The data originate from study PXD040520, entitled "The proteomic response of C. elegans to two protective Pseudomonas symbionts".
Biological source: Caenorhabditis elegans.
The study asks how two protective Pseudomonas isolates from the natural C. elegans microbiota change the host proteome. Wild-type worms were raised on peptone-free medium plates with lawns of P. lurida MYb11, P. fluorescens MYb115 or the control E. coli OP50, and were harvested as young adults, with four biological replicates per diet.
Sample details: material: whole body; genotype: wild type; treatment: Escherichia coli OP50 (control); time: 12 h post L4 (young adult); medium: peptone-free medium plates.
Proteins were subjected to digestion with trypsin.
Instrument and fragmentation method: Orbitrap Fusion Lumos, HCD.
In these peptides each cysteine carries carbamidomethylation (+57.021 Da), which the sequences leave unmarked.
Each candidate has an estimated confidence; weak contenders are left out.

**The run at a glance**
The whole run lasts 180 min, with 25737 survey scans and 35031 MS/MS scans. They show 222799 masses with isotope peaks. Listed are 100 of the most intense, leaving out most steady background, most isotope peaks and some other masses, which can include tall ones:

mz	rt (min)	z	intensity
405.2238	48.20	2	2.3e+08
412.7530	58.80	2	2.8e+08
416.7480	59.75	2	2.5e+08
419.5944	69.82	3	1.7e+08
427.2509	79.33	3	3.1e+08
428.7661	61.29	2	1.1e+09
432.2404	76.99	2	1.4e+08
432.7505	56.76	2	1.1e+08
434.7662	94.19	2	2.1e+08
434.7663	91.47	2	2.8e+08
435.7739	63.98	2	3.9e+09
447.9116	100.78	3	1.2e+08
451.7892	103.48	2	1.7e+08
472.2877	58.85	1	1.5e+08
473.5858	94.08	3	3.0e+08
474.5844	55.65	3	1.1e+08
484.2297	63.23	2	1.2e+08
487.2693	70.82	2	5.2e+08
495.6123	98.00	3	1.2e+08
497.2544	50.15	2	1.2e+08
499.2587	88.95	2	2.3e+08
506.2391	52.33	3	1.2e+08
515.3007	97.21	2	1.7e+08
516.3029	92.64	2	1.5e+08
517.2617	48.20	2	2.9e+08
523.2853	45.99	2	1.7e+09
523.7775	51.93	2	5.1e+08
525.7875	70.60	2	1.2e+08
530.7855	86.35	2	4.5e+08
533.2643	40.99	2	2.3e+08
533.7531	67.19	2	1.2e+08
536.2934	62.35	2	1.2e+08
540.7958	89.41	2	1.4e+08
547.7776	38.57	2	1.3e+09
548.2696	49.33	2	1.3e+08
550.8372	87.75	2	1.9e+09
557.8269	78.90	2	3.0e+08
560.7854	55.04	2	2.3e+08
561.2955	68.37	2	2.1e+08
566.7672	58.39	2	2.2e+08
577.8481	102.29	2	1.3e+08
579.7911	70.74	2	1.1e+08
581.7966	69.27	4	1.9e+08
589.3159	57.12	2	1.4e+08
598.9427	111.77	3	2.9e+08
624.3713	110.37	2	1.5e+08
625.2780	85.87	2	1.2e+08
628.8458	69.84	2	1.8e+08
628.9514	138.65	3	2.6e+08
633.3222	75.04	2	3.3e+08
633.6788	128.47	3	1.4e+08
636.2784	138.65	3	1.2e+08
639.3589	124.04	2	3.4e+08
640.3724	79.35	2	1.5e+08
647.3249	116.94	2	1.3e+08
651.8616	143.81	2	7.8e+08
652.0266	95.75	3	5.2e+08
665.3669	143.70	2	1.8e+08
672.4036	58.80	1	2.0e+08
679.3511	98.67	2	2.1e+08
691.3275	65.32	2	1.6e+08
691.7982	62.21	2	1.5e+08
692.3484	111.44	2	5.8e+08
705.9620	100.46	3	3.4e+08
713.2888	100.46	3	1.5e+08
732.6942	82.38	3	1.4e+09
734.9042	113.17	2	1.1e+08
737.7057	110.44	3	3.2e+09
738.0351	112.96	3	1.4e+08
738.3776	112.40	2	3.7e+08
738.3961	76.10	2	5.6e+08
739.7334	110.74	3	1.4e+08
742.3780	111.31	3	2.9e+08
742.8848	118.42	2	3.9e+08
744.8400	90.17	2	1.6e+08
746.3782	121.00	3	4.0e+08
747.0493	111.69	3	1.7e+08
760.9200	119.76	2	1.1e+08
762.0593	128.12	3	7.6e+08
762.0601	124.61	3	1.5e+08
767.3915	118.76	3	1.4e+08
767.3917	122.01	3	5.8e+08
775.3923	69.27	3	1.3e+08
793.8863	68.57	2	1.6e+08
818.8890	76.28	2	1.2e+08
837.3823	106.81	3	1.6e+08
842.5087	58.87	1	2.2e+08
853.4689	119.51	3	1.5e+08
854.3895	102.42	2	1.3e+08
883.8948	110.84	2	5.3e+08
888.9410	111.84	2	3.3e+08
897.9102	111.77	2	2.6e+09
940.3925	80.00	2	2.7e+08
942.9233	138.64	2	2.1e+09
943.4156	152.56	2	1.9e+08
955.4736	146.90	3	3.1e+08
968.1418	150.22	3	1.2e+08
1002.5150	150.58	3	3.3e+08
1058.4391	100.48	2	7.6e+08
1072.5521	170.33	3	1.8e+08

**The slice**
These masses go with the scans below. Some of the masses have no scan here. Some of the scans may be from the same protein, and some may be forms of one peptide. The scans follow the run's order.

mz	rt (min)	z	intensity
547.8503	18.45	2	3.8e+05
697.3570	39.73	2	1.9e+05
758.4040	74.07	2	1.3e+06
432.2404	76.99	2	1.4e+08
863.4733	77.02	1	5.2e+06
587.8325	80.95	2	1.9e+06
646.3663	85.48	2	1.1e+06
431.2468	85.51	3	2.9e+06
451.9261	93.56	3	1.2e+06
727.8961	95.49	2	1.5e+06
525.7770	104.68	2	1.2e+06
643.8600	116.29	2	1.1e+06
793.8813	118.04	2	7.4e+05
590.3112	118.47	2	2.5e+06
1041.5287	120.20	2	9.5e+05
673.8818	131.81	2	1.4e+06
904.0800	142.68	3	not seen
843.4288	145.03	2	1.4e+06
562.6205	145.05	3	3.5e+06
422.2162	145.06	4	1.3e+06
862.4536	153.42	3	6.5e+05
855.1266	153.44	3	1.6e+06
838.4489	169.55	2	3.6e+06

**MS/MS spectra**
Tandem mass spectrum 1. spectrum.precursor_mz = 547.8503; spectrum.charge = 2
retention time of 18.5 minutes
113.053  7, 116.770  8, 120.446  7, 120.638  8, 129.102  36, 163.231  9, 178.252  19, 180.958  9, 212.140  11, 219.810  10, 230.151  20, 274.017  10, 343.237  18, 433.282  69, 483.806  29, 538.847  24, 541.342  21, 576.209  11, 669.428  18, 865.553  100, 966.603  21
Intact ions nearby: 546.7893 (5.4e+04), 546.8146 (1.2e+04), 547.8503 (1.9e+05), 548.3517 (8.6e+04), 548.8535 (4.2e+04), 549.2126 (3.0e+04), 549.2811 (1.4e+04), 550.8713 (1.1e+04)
Best candidate: KTPVKPTPVK [99%]
What each peak is:
m/z 129.10: y1-H2O
m/z 212.14: b2-H2O
m/z 230.15: b2
m/z 343.24: y3
m/z 433.28: y8 2+
m/z 483.81: y9 2+
m/z 538.85: parent-H2O 2+
m/z 541.34: y5
m/z 669.43: y6
m/z 865.55: y8
m/z 966.60: y9

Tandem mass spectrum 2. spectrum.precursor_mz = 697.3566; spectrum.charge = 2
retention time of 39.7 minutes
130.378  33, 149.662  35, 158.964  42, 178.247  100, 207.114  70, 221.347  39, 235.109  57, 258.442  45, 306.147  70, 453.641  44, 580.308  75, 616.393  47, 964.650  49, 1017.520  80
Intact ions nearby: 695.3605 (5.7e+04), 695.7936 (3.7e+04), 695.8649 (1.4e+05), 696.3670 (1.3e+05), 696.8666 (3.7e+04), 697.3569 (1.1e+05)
Best candidate: AYAAAVDRDVTNK [90%]
What each peak is:
m/z 207.11: a2
m/z 235.11: b2
m/z 306.15: b3
m/z 580.31: y11 2+
m/z 1017.52: y9

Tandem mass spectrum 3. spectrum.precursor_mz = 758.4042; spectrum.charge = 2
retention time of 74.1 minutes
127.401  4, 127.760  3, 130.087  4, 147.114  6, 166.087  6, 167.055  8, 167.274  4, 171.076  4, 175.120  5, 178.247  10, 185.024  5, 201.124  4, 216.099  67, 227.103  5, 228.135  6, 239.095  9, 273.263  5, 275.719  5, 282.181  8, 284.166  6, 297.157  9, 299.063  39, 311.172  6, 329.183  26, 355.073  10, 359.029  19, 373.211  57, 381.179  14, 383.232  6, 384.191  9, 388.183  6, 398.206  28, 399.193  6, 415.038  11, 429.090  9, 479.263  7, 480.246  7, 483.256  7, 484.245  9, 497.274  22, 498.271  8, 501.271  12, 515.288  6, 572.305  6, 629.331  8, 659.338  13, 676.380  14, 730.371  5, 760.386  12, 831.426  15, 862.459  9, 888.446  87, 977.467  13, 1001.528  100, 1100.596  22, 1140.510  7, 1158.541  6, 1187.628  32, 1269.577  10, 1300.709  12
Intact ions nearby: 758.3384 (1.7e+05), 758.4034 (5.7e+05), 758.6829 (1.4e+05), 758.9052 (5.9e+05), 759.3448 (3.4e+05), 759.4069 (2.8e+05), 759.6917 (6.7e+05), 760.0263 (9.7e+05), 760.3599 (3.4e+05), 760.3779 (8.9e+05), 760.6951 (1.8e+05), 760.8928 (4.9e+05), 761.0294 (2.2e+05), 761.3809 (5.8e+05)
Best candidate: TNLSVIGATSAQPEK [99%]
What each peak is:
m/z 130.09: y1-NH3
m/z 147.11: y1
m/z 201.12: int(LS)
m/z 216.10: b2
m/z 227.10: int(PE)
m/z 228.14: int(NL)
m/z 297.16: int(AQP)
m/z 311.17: b3-H2O
m/z 329.18: b3
m/z 373.21: y3
m/z 384.19: int(SAQP)
m/z 388.18: int(TSAQ)
m/z 398.21: b4-H2O
m/z 399.19: b4-NH3
m/z 483.26: y4-H2O
m/z 484.25: y4-NH3
m/z 497.27: b5-H2O
m/z 501.27: y4
m/z 515.29: b5
m/z 572.31: y5
m/z 659.34: y6
m/z 760.39: y7
m/z 831.43: y8
m/z 888.45: y9
m/z 1001.53: y10
m/z 1100.60: y11
m/z 1187.63: y12
m/z 1300.71: y13

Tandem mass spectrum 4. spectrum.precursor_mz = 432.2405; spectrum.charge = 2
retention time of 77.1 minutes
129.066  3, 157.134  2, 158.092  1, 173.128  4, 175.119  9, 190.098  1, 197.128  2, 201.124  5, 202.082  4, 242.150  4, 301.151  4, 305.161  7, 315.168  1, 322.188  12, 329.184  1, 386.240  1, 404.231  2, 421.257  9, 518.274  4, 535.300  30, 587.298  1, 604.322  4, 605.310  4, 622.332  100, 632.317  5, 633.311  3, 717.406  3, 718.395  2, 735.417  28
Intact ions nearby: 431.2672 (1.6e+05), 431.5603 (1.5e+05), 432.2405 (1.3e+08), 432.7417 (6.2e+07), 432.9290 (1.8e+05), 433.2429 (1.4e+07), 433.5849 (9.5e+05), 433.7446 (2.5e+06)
Best candidate: GALSNVFR [99%]
What each peak is:
m/z 129.07: b2
m/z 158.09: y1-NH3
m/z 173.13: int(LS-CO)
m/z 175.12: y1
m/z 201.12: int(LS)
m/z 202.08: int(SN)
m/z 242.15: b3
m/z 301.15: int(SNV)
m/z 305.16: y2-NH3
m/z 315.17: int(LSN)
m/z 322.19: y2
m/z 329.18: b4
m/z 404.23: y3-NH3
m/z 421.26: y3
m/z 518.27: y4-NH3
m/z 535.30: y4
m/z 604.32: y5-H2O
m/z 605.31: y5-NH3
m/z 622.33: y5
m/z 717.41: y6-H2O
m/z 718.40: y6-NH3
m/z 735.42: y6

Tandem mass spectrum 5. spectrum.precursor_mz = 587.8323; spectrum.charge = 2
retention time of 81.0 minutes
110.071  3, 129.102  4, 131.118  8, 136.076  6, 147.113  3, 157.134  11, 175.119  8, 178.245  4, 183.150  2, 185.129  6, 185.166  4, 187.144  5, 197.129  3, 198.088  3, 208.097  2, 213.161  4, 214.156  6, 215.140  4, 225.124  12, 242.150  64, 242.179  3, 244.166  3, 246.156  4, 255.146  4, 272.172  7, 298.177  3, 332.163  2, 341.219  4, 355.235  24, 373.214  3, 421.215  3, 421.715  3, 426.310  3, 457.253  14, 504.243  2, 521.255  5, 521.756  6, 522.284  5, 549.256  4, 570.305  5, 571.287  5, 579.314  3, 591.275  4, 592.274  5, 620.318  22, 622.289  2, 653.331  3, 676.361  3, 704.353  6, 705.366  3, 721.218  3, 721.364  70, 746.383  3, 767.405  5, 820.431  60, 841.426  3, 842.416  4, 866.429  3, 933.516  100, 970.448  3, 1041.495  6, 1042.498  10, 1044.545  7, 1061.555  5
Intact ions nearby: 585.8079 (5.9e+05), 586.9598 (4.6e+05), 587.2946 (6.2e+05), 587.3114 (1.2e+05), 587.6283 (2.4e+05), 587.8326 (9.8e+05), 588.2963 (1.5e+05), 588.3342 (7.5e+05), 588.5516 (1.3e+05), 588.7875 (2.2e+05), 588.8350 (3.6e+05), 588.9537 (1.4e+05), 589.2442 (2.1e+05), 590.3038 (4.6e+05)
Best candidate: LQLVTYGQPR [99%]
What each peak is:
m/z 136.08: Y immonium
m/z 175.12: y1
m/z 185.17: int(LV-CO)
m/z 213.16: int(LV)
m/z 214.16: a2
m/z 225.12: b2-NH3
m/z 242.15: b2
m/z 255.15: y2-NH3
m/z 272.17: y2
m/z 341.22: int(QLV)
m/z 355.24: b3
m/z 457.25: y4
m/z 522.28: y9-H2O 2+
m/z 579.31: parent-NH3 2+
m/z 620.32: y5
m/z 721.36: y6
m/z 820.43: y7
m/z 933.52: y8
m/z 1044.55: y9-NH3

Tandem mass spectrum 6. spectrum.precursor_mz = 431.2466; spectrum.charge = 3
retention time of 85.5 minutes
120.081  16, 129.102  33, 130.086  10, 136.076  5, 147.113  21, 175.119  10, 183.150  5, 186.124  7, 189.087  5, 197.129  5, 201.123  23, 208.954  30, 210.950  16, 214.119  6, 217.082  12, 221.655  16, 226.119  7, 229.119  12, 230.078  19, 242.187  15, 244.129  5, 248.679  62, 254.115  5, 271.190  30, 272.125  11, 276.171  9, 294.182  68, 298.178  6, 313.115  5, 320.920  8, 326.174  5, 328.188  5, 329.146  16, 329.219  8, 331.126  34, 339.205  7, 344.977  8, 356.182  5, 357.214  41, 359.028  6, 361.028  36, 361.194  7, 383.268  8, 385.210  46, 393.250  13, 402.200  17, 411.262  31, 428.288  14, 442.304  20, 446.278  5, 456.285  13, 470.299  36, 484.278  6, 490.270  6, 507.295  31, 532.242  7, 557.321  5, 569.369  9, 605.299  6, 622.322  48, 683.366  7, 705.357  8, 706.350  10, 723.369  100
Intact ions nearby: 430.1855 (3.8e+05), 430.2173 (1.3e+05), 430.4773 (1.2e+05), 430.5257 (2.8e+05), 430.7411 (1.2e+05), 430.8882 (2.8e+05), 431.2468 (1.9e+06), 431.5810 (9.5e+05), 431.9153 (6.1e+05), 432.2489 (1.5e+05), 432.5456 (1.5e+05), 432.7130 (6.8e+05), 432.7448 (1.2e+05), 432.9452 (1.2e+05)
Best candidate: LKDIVTDNVFK [99%]
What each peak is:
m/z 120.08: F immonium
m/z 129.10: y1-H2O
m/z 130.09: y1-NH3
m/z 147.11: y1
m/z 186.12: int(NV-CO)
m/z 189.09: int(TD-CO)
m/z 197.13: y3 2+
m/z 201.12: int(VT)
m/z 214.12: int(NV)
m/z 217.08: int(TD)
m/z 229.12: int(DI)
m/z 230.08: int(DN)
m/z 242.19: b2
m/z 244.13: int(KD)
m/z 276.17: y2-H2O
m/z 294.18: y2
m/z 313.12: int(TDN-H2O)
m/z 328.19: int(DIV)
m/z 329.15: int(DNV)
m/z 329.22: a3
m/z 331.13: int(TDN)
m/z 339.21: b3-H2O
m/z 357.21: b3
m/z 393.25: y3
m/z 442.30: a4
m/z 456.29: int(KDIV)
m/z 470.30: b4
m/z 490.27: y4-NH3
m/z 507.30: y4
m/z 569.37: b5
m/z 605.30: y5-NH3
m/z 622.32: y5
m/z 705.36: y6-H2O
m/z 723.37: y6

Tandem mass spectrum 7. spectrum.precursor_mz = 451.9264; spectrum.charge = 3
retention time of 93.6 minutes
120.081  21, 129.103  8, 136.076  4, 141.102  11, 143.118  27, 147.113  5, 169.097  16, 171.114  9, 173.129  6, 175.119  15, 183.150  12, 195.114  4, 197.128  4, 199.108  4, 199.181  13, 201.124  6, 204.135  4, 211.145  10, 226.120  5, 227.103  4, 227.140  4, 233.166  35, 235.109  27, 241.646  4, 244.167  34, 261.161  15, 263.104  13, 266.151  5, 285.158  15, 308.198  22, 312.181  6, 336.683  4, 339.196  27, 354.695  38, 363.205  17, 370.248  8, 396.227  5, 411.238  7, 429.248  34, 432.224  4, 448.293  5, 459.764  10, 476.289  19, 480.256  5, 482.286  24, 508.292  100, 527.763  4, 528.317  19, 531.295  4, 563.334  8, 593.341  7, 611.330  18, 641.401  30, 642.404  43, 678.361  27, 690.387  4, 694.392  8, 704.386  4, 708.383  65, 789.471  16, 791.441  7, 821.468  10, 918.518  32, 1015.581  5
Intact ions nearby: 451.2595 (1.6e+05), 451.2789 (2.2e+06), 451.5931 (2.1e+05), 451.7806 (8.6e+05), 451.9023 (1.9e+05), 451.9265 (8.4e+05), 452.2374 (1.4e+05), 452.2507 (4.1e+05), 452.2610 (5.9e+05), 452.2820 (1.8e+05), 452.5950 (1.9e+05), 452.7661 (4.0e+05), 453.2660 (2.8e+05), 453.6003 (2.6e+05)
Best candidate: GLPAPPLPEGLHR [99%]
What each peak is:
m/z 141.10: int(PA-CO)
m/z 143.12: a2
m/z 169.10: int(PA)
m/z 171.11: b2
m/z 175.12: y1
m/z 183.15: int(LP-CO)
m/z 195.11: int(PP)
m/z 199.11: int(PE-CO)
m/z 211.15: int(LP)
m/z 227.10: int(PE)
m/z 241.65: y4 2+
m/z 266.15: int(PAP)
m/z 308.20: int(PPL)
m/z 312.18: y2
m/z 354.70: y6 2+
m/z 363.21: int(PAPP)
m/z 411.24: y7 2+
m/z 459.76: y8 2+
m/z 476.29: int(PAPPL)
m/z 482.29: y4
m/z 508.29: y9 2+
m/z 611.33: y5
m/z 708.38: y6
m/z 821.47: y7
m/z 918.52: y8
m/z 1015.58: y9

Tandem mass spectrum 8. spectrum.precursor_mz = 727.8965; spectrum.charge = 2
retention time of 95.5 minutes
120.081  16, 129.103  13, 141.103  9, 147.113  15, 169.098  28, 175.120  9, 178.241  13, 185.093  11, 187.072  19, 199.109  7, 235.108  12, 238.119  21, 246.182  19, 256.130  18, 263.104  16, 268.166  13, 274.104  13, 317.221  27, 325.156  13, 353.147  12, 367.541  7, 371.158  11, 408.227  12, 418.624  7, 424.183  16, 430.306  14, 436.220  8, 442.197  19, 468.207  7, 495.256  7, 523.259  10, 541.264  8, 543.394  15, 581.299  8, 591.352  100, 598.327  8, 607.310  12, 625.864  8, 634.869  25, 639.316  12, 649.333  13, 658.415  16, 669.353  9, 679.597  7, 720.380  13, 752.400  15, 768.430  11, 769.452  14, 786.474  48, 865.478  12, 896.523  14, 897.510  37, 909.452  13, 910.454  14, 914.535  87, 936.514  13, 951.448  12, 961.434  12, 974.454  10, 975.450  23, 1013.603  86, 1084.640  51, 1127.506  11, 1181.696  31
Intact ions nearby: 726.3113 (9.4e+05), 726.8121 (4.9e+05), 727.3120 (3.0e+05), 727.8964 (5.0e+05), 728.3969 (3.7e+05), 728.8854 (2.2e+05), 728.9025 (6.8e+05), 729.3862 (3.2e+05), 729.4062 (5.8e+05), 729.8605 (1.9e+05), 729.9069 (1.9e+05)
Best candidate: ADSPAVQQDLLAVK [99%]
What each peak is:
m/z 129.10: y1-H2O
m/z 141.10: int(PA-CO)
m/z 147.11: y1
m/z 169.10: int(PA)
m/z 185.09: int(SP)
m/z 187.07: b2
m/z 238.12: int(SPA-H2O)
m/z 246.18: y2
m/z 256.13: int(SPA)
m/z 268.17: int(PAV)
m/z 274.10: b3
m/z 317.22: y3
m/z 353.15: b4-H2O
m/z 371.16: b4
m/z 424.18: b5-H2O
m/z 430.31: y4
m/z 442.20: b5
m/z 523.26: b6-H2O
m/z 541.26: b6
m/z 543.39: y5
m/z 591.35: y11 2+
m/z 625.86: y12-H2O 2+
m/z 634.87: y12 2+
m/z 639.32: int(PAVQQD)
m/z 658.42: y6
m/z 769.45: y7-NH3
m/z 786.47: y7
m/z 896.52: y8-H2O
m/z 897.51: y8-NH3
m/z 914.54: y8
m/z 1013.60: y9
m/z 1084.64: y10
m/z 1181.70: y11

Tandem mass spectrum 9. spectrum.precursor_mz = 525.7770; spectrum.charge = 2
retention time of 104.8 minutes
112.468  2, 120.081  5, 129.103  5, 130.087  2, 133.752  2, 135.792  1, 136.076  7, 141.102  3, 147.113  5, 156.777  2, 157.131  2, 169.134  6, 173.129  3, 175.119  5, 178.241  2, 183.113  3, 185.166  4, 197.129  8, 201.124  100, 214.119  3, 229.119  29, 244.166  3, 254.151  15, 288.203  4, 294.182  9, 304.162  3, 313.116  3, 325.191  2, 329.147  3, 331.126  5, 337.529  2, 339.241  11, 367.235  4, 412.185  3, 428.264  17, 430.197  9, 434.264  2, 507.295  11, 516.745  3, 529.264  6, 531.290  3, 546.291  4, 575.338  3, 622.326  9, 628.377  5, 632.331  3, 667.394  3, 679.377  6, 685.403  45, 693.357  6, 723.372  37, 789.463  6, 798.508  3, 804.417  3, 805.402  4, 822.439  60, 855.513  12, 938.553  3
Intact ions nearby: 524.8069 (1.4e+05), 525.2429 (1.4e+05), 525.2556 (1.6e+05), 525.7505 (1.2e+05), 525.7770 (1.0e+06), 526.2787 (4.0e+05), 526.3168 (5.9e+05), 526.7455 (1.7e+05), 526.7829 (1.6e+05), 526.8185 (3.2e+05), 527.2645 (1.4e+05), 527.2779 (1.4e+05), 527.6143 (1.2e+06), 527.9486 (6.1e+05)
Against scan 6, the neutral mass is about 241.18 Da lighter. Shared peaks include that scan's y1, y2, y4, y5 and y6. Moved by the same mass: that scan's b4 to 229.12 (b2 here).
Best candidate: DIVTDNVFK [99%]
What each peak is:
m/z 120.08: F immonium
m/z 129.10: y1-H2O
m/z 130.09: y1-NH3
m/z 147.11: y1
m/z 201.12: a2
m/z 214.12: int(NV)
m/z 229.12: b2
m/z 254.15: y4 2+
m/z 294.18: y2
m/z 313.12: int(TDN-H2O)
m/z 329.15: int(DNV)
m/z 331.13: int(TDN)
m/z 430.20: int(VTDN)
m/z 507.30: y4
m/z 622.33: y5
m/z 723.37: y6
m/z 822.44: y7

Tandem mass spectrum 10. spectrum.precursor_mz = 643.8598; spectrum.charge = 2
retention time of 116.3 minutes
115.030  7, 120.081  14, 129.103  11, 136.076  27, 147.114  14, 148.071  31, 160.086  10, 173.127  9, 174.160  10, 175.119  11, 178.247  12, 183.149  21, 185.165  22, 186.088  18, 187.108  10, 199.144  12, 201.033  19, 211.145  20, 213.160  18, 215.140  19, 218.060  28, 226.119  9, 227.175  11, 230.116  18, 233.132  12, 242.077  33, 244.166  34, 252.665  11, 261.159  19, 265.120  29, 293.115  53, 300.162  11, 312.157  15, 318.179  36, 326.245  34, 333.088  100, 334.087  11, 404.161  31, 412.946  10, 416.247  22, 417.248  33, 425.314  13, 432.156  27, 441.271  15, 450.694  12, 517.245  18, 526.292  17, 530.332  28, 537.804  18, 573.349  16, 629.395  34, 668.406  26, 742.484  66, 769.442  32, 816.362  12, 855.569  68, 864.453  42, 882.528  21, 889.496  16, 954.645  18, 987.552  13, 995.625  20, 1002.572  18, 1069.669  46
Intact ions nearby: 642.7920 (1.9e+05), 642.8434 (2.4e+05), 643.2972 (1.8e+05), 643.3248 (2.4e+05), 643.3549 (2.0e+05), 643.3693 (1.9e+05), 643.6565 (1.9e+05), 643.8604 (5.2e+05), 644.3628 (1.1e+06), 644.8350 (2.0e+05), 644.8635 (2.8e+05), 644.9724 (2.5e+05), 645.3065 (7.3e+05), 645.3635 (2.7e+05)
Best candidate: GCDVIIVLVGNK [99%]
What each peak is:
m/z 129.10: y1-H2O
m/z 147.11: y1
m/z 218.06: b2
m/z 261.16: y2
m/z 318.18: y3
m/z 326.25: int(VII)
m/z 333.09: b3
m/z 404.16: a4
m/z 417.25: y4
m/z 425.31: int(VIIV)
m/z 432.16: b4
m/z 441.27: int(DVII)
m/z 530.33: y5
m/z 629.40: y6
m/z 742.48: y7
m/z 855.57: y8
m/z 954.65: y9
m/z 1069.67: y10

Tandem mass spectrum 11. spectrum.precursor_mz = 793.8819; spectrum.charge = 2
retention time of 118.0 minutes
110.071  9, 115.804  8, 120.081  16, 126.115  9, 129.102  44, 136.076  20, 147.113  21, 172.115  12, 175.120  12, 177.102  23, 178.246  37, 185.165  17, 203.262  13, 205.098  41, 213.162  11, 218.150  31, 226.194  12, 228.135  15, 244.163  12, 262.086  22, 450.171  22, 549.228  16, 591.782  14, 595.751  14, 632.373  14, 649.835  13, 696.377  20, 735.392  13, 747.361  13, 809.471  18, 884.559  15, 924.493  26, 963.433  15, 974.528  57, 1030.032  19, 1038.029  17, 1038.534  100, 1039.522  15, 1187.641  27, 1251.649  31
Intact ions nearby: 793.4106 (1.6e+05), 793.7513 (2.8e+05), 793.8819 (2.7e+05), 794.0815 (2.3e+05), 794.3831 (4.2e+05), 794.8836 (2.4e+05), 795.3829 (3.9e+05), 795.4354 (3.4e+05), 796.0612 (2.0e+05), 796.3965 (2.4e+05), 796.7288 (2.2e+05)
Best candidate: TSM(+15.99)NVNDIFM(+15.99)AIAK [99%]
What each peak is:
m/z 120.08: F immonium
m/z 129.10: y1-H2O
m/z 147.11: y1
m/z 218.15: y2
m/z 450.17: b4
m/z 549.23: b5
m/z 696.38: y6
m/z 809.47: y7
m/z 924.49: y8
m/z 1038.53: y9
m/z 1187.64: y11-CH4SO
m/z 1251.65: y11

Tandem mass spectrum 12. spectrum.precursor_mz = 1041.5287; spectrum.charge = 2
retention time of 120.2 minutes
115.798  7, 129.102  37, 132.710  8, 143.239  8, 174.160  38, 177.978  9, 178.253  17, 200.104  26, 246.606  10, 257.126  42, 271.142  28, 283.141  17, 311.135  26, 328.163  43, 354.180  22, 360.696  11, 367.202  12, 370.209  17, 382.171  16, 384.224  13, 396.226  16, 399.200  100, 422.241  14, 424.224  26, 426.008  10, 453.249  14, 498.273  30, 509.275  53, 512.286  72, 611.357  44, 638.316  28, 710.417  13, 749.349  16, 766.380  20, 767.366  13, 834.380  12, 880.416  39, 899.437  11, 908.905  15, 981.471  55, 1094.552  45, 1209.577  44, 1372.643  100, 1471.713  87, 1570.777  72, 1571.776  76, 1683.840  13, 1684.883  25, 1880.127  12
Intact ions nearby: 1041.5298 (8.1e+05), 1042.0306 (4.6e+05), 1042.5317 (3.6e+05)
Best candidate: GAQAAIVVYDITNQESFQK [99%]
What each peak is:
m/z 129.10: y1-H2O
m/z 200.10: int(AQ)
m/z 257.13: b3
m/z 271.14: int(AQA)
m/z 311.14: b4-NH3
m/z 328.16: b4
m/z 382.17: b5-NH3
m/z 384.22: int(QAAI)
m/z 399.20: b5
m/z 422.24: y3
m/z 509.28: y4
m/z 512.29: b6
m/z 611.36: b7
m/z 638.32: y5
m/z 710.42: b8
m/z 749.35: y6-NH3
m/z 766.38: y6
m/z 880.42: y7
m/z 981.47: y8
m/z 1094.55: y9
m/z 1209.58: y10
m/z 1372.64: y11
m/z 1471.71: y12
m/z 1570.78: y13
m/z 1571.78: y13 iso1

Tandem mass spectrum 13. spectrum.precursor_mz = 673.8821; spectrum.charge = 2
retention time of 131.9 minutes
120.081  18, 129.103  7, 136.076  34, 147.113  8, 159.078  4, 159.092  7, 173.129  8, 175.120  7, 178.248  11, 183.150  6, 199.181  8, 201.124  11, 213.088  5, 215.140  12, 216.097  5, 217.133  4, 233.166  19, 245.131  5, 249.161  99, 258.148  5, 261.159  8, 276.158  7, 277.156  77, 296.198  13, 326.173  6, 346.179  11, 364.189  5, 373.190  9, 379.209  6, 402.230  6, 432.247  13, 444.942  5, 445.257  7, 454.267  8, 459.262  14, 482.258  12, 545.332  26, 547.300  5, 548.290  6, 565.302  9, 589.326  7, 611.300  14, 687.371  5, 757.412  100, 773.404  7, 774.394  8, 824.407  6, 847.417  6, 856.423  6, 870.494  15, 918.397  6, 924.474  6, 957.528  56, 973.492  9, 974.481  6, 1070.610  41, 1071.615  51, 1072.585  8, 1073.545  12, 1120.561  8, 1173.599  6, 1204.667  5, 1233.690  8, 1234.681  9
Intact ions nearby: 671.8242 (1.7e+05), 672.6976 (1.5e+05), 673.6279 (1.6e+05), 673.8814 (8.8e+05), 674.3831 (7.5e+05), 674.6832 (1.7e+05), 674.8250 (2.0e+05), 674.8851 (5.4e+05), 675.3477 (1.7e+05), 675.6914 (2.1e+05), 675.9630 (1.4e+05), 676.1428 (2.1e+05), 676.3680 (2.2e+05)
Best candidate: IYLSLPDLGVEK [99%]
What each peak is:
m/z 129.10: y1-H2O
m/z 136.08: Y immonium
m/z 147.11: y1
m/z 173.13: int(LS-CO)
m/z 201.12: int(LS)
m/z 213.09: int(PD)
m/z 249.16: a2
m/z 258.15: y2-H2O
m/z 276.16: y2
m/z 277.16: b2
m/z 326.17: int(LPD)
m/z 346.18: int(YLS-H2O)
m/z 364.19: int(YLS)
m/z 379.21: y7 2+
m/z 432.25: y4
m/z 459.26: b4-H2O
m/z 545.33: y5
m/z 757.41: y7
m/z 870.49: y8
m/z 957.53: y9
m/z 1070.61: y10
m/z 1071.62: b10
m/z 1233.69: y11

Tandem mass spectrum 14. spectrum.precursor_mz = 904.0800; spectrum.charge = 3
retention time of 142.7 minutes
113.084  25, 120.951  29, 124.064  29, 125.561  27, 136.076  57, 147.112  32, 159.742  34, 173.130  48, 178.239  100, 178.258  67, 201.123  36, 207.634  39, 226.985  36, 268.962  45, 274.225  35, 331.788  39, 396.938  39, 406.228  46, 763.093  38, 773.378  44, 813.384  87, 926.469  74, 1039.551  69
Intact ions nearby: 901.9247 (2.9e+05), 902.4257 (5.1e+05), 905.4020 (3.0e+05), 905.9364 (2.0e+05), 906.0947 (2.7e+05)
Best candidate: TVEYEEANAYAEDNALLFMETSAK isolated at M+1 [90%]
What each peak is:
m/z 136.08: Y immonium
m/z 147.11: y1
m/z 173.13: a2
m/z 201.12: b2
m/z 406.23: y4
m/z 813.38: y7
m/z 926.47: y8
m/z 1039.55: y9

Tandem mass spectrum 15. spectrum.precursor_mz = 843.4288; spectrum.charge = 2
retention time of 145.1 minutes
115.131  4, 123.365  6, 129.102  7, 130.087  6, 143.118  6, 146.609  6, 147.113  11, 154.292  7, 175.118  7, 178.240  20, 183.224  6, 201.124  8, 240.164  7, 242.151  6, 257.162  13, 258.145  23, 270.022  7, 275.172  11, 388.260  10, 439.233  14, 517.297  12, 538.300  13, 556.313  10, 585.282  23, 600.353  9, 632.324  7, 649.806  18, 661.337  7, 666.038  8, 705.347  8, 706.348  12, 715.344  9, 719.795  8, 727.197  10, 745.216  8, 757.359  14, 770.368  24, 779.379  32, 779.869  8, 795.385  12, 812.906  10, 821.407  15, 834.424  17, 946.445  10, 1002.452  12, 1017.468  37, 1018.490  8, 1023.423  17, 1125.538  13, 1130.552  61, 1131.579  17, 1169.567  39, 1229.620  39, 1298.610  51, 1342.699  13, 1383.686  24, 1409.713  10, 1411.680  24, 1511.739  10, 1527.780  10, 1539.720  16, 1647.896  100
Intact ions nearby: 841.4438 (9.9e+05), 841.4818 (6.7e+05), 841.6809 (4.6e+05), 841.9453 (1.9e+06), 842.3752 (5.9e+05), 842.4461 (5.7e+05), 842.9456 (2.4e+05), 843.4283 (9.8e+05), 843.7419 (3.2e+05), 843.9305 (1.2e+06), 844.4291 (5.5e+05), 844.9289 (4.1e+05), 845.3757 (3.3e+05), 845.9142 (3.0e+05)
Best candidate: not identified

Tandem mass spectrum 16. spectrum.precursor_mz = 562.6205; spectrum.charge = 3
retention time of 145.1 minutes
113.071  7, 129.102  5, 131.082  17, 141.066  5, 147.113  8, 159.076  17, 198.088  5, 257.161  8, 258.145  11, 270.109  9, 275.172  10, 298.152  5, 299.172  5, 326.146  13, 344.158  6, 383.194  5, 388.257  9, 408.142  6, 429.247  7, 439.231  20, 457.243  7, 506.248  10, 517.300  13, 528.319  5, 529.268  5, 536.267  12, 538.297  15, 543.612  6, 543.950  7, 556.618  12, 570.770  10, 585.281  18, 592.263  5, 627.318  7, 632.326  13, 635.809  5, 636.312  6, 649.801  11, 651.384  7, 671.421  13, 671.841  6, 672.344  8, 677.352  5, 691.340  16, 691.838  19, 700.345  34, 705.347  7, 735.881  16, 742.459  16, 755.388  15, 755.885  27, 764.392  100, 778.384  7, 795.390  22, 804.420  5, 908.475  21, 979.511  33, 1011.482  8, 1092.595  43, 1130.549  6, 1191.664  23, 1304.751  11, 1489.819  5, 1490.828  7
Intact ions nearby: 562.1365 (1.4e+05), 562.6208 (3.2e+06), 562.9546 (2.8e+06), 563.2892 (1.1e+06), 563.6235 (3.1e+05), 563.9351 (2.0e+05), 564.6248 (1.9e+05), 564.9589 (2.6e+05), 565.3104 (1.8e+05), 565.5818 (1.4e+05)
Best candidate: unidentified

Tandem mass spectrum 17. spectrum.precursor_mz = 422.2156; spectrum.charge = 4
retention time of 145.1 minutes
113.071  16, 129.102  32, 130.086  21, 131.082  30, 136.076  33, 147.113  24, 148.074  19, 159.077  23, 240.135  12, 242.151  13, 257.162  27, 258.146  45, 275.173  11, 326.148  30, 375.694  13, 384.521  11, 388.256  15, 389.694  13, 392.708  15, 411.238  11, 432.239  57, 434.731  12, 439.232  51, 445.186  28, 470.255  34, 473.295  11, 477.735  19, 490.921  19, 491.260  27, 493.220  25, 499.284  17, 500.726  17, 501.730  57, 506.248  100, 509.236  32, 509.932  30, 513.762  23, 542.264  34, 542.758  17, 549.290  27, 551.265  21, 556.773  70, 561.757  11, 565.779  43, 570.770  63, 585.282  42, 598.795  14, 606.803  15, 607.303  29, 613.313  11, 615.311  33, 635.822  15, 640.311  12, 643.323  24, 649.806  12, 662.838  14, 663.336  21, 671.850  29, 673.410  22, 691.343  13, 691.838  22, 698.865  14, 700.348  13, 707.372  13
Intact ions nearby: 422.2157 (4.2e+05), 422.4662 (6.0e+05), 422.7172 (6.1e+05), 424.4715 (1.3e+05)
Best candidate: GTGGALVLAIYDEIQK with a calcium ion in place of two protons (+37.947 Da) (unlocalised) [90%]
What each peak is:
m/z 129.10: y1-H2O
m/z 130.09: y1-NH3
m/z 131.08: a2
m/z 136.08: Y immonium
m/z 147.11: y1
m/z 159.08: b2
m/z 242.15: int(GAL)
m/z 257.16: y2-H2O
m/z 258.15: y2-NH3
m/z 275.17: y2
m/z 326.15: b5-H2O
m/z 388.26: y3
m/z 439.23: b6-H2O
m/z 499.28: y4-H2O
m/z 500.73: y8-NH3 2+
m/z 509.24: y8 2+
m/z 556.77: y9-H2O 2+
m/z 565.78: y9 2+
m/z 606.80: y10-NH3 2+
m/z 615.31: y10 2+
m/z 662.84: y11-H2O 2+
m/z 663.34: y11-NH3 2+
m/z 671.85: y11 2+
m/z 698.87: y12-NH3 2+
m/z 707.37: y12 2+

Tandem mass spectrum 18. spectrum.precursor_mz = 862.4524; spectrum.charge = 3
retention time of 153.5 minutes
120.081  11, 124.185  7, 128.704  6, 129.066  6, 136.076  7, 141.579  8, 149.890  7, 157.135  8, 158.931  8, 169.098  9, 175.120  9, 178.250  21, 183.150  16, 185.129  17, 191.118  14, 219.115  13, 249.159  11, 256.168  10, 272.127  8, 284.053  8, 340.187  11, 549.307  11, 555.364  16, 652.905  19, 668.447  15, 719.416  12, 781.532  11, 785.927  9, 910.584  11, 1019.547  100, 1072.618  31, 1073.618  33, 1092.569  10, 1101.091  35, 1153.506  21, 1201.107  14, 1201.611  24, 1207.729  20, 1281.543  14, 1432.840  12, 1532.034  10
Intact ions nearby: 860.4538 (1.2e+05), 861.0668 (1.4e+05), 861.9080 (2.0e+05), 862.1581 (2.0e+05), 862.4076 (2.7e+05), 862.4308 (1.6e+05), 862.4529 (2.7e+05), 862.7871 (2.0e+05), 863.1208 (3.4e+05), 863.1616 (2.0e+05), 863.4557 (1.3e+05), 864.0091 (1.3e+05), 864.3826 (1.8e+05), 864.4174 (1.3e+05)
Best candidate: LAAEYPIEEDQPPSLEILVPIAR with a sodium ion in place of a proton (+21.982 Da); the site is not settled [90%]
What each peak is:
m/z 136.08: Y immonium
m/z 157.14: a2
m/z 175.12: y1
m/z 185.13: b2
m/z 256.17: b3
m/z 272.13: int(AAE)
m/z 555.36: y5
m/z 652.91: y12 2+
m/z 668.45: y6
m/z 781.53: y7
m/z 910.58: y8
m/z 1019.55: y18 2+
m/z 1092.57: y19-NH3 2+
m/z 1101.09: y19 2+
m/z 1153.51: b10
m/z 1201.11: y21 2+
m/z 1201.61: y21 2+ iso1
m/z 1207.73: y11
m/z 1281.54: b11
m/z 1432.84: y13

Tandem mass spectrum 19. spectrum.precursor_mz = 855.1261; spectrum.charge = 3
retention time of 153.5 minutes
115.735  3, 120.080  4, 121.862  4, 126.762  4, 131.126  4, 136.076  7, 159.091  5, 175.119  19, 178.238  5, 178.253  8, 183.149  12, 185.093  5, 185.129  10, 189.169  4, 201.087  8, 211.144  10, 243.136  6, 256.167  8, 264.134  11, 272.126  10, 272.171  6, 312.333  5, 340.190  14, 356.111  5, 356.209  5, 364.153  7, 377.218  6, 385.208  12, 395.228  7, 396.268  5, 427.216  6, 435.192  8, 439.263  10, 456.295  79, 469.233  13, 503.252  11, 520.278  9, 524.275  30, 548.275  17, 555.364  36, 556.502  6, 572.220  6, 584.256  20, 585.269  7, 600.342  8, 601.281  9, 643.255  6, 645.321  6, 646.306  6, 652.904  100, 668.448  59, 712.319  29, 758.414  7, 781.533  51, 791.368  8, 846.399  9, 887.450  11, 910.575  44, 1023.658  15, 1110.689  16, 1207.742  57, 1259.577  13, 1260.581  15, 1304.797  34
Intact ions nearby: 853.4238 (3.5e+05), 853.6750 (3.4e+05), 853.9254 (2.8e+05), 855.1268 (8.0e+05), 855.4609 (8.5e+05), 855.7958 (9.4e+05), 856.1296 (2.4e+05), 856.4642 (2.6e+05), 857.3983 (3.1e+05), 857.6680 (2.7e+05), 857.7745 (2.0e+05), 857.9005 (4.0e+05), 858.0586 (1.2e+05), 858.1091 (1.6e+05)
Against scan 18, this peptide measures about 21.98 Da lighter. Recurring here: scan 18's b3, y1, y5, y6, y7, y8, y11 and y12 2+. Moved by the same mass: scan 18's b11 to 1259.58.
Best candidate: LAAEYPIEEDQPPSLEILVPIAR [99%]
What each peak is:
m/z 136.08: Y immonium
m/z 175.12: y1
m/z 183.15: int(PI-CO)
m/z 185.09: int(PS)
m/z 185.13: b2
m/z 201.09: int(AE)
m/z 211.14: int(PI)
m/z 243.14: int(IE)
m/z 256.17: b3
m/z 272.13: int(AAE)
m/z 340.19: int(PIE)
m/z 364.15: int(AEY)
m/z 385.21: b4
m/z 395.23: int(PPSL)
m/z 435.19: int(AAEY)
m/z 439.26: y4-NH3
m/z 456.30: y4
m/z 469.23: int(PIEE)
m/z 503.25: int(EYPI)
m/z 520.28: a5
m/z 524.28: int(PPSLE)
m/z 548.28: b5
m/z 555.36: y5
m/z 584.26: int(PIEED)
m/z 645.32: b6
m/z 652.90: y12 2+
m/z 668.45: y6
m/z 712.32: int(PIEEDQ)
m/z 758.41: b7
m/z 781.53: y7
m/z 887.45: b8
m/z 910.58: y8
m/z 1023.66: y9
m/z 1110.69: y10
m/z 1207.74: y11
m/z 1259.58: b11
m/z 1260.58: b11 iso1
m/z 1304.80: y12

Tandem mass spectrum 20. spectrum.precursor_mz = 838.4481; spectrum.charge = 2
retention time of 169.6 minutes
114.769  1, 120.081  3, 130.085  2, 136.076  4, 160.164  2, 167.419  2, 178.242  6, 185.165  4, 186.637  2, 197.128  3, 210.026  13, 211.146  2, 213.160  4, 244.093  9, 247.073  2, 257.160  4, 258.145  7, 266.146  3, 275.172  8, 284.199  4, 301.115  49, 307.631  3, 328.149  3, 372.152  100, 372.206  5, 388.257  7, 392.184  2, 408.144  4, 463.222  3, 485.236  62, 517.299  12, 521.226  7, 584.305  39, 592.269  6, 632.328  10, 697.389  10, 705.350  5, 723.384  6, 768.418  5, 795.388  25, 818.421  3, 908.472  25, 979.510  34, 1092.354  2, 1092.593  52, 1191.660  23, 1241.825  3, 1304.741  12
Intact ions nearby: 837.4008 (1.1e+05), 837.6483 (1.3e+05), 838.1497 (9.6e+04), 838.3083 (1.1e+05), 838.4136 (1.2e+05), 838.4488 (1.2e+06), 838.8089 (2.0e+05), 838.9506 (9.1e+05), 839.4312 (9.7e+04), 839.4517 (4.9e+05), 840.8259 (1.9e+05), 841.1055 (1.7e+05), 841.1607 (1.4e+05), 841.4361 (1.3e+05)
Best candidate: (+27.99)-GTGGALVLAIYDEIQK [90%]
What each peak is:
m/z 130.09: y1-NH3
m/z 136.08: Y immonium
m/z 185.17: int(LV-CO)
m/z 213.16: int(LV)
m/z 244.09: b3
m/z 257.16: y2-H2O
m/z 258.15: y2-NH3
m/z 275.17: y2
m/z 284.20: int(ALV)
m/z 301.12: b4
m/z 372.15: b5
m/z 388.26: y3
m/z 392.18: int(IYD)
m/z 408.14: int(YDE)
m/z 463.22: int(AIYD)
m/z 485.24: b6
m/z 517.30: y4
m/z 521.23: int(IYDE)
m/z 584.31: b7
m/z 632.33: y5
m/z 697.39: b8
m/z 795.39: y6
m/z 908.47: y7
m/z 979.51: y8
m/z 1092.59: y9
m/z 1191.66: y10
m/z 1304.74: y11

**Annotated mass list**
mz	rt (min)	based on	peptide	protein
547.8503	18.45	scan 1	KTPVKPTPVK	dao-5
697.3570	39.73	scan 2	AYAAAVDRDVTNK	Fungal lipase-type domain-containing protein (H2KZV5)
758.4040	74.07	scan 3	TNLSVIGATSAQPEK	mvk-1
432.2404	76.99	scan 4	GALSNVFR	ant-1.1
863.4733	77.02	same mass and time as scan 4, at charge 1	GALSNVFR	ant-1.1
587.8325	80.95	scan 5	LQLVTYGQPR	Fungal lipase-type domain-containing protein (H2KZV5)
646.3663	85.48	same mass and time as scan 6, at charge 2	LKDIVTDNVFK	dao-5
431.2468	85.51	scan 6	LKDIVTDNVFK	dao-5
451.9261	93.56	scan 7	GLPAPPLPEGLHR	mvk-1
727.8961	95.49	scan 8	ADSPAVQQDLLAVK	mvk-1
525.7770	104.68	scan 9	DIVTDNVFK	dao-5
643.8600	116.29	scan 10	GCDVIIVLVGNK	rab-6.1
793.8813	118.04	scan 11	TSM(+15.99)NVNDIFM(+15.99)AIAK	rab-5
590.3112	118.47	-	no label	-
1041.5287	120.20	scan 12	GAQAAIVVYDITNQESFQK	rab-5
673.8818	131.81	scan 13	IYLSLPDLGVEK	mvk-1
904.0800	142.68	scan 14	TVEYEEANAYAEDNALLFMETSAK isolated at M+1	rab-5
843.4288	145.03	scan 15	no label	-
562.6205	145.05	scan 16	no label	-
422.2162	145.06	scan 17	GTGGALVLAIYDEIQK, carrying a calcium ion in place of two protons (+37.947 Da) at an undetermined site	ant-1.1
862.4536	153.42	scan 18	LAAEYPIEEDQPPSLEILVPIAR + a sodium ion in place of a proton (+21.982 Da) (site open)	mvk-1
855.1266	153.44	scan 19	LAAEYPIEEDQPPSLEILVPIAR	mvk-1
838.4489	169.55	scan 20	(+27.99)-GTGGALVLAIYDEIQK	ant-1.1

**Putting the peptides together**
- Scans 1, 6 and 9: 3 peptides of Nucleolar protein dao-5 (dao-5, Q9XVS4). These scans cover residues 47-57 and 661-670 of its 971 residues.
- Scans 2 and 5: 2 peptides of Fungal lipase-type domain-containing protein (CELE_T21H3.1, H2KZV5). These scans cover residues 195-204 and 209-221 of its 305 residues.
- Scans 3, 7, 8, 13, 18 and 19: 5 peptides of GHMP kinase C-terminal domain-containing protein (mvk-1, A0A8S4QD84). These scans cover residues 85-96, 110-132, 172-199 and 250-263 of its 628 residues.
- Scans 4, 17 and 20: 2 peptides of ADP/ATP translocase (ant-1.1, O45865). These scans cover residues 275-298 of its 300 residues.
- Scans 11, 12 and 14: 3 peptides of small monomeric GTPase (rab-5, P91857). These scans cover residues 91-109 and 141-178 of its 208 residues.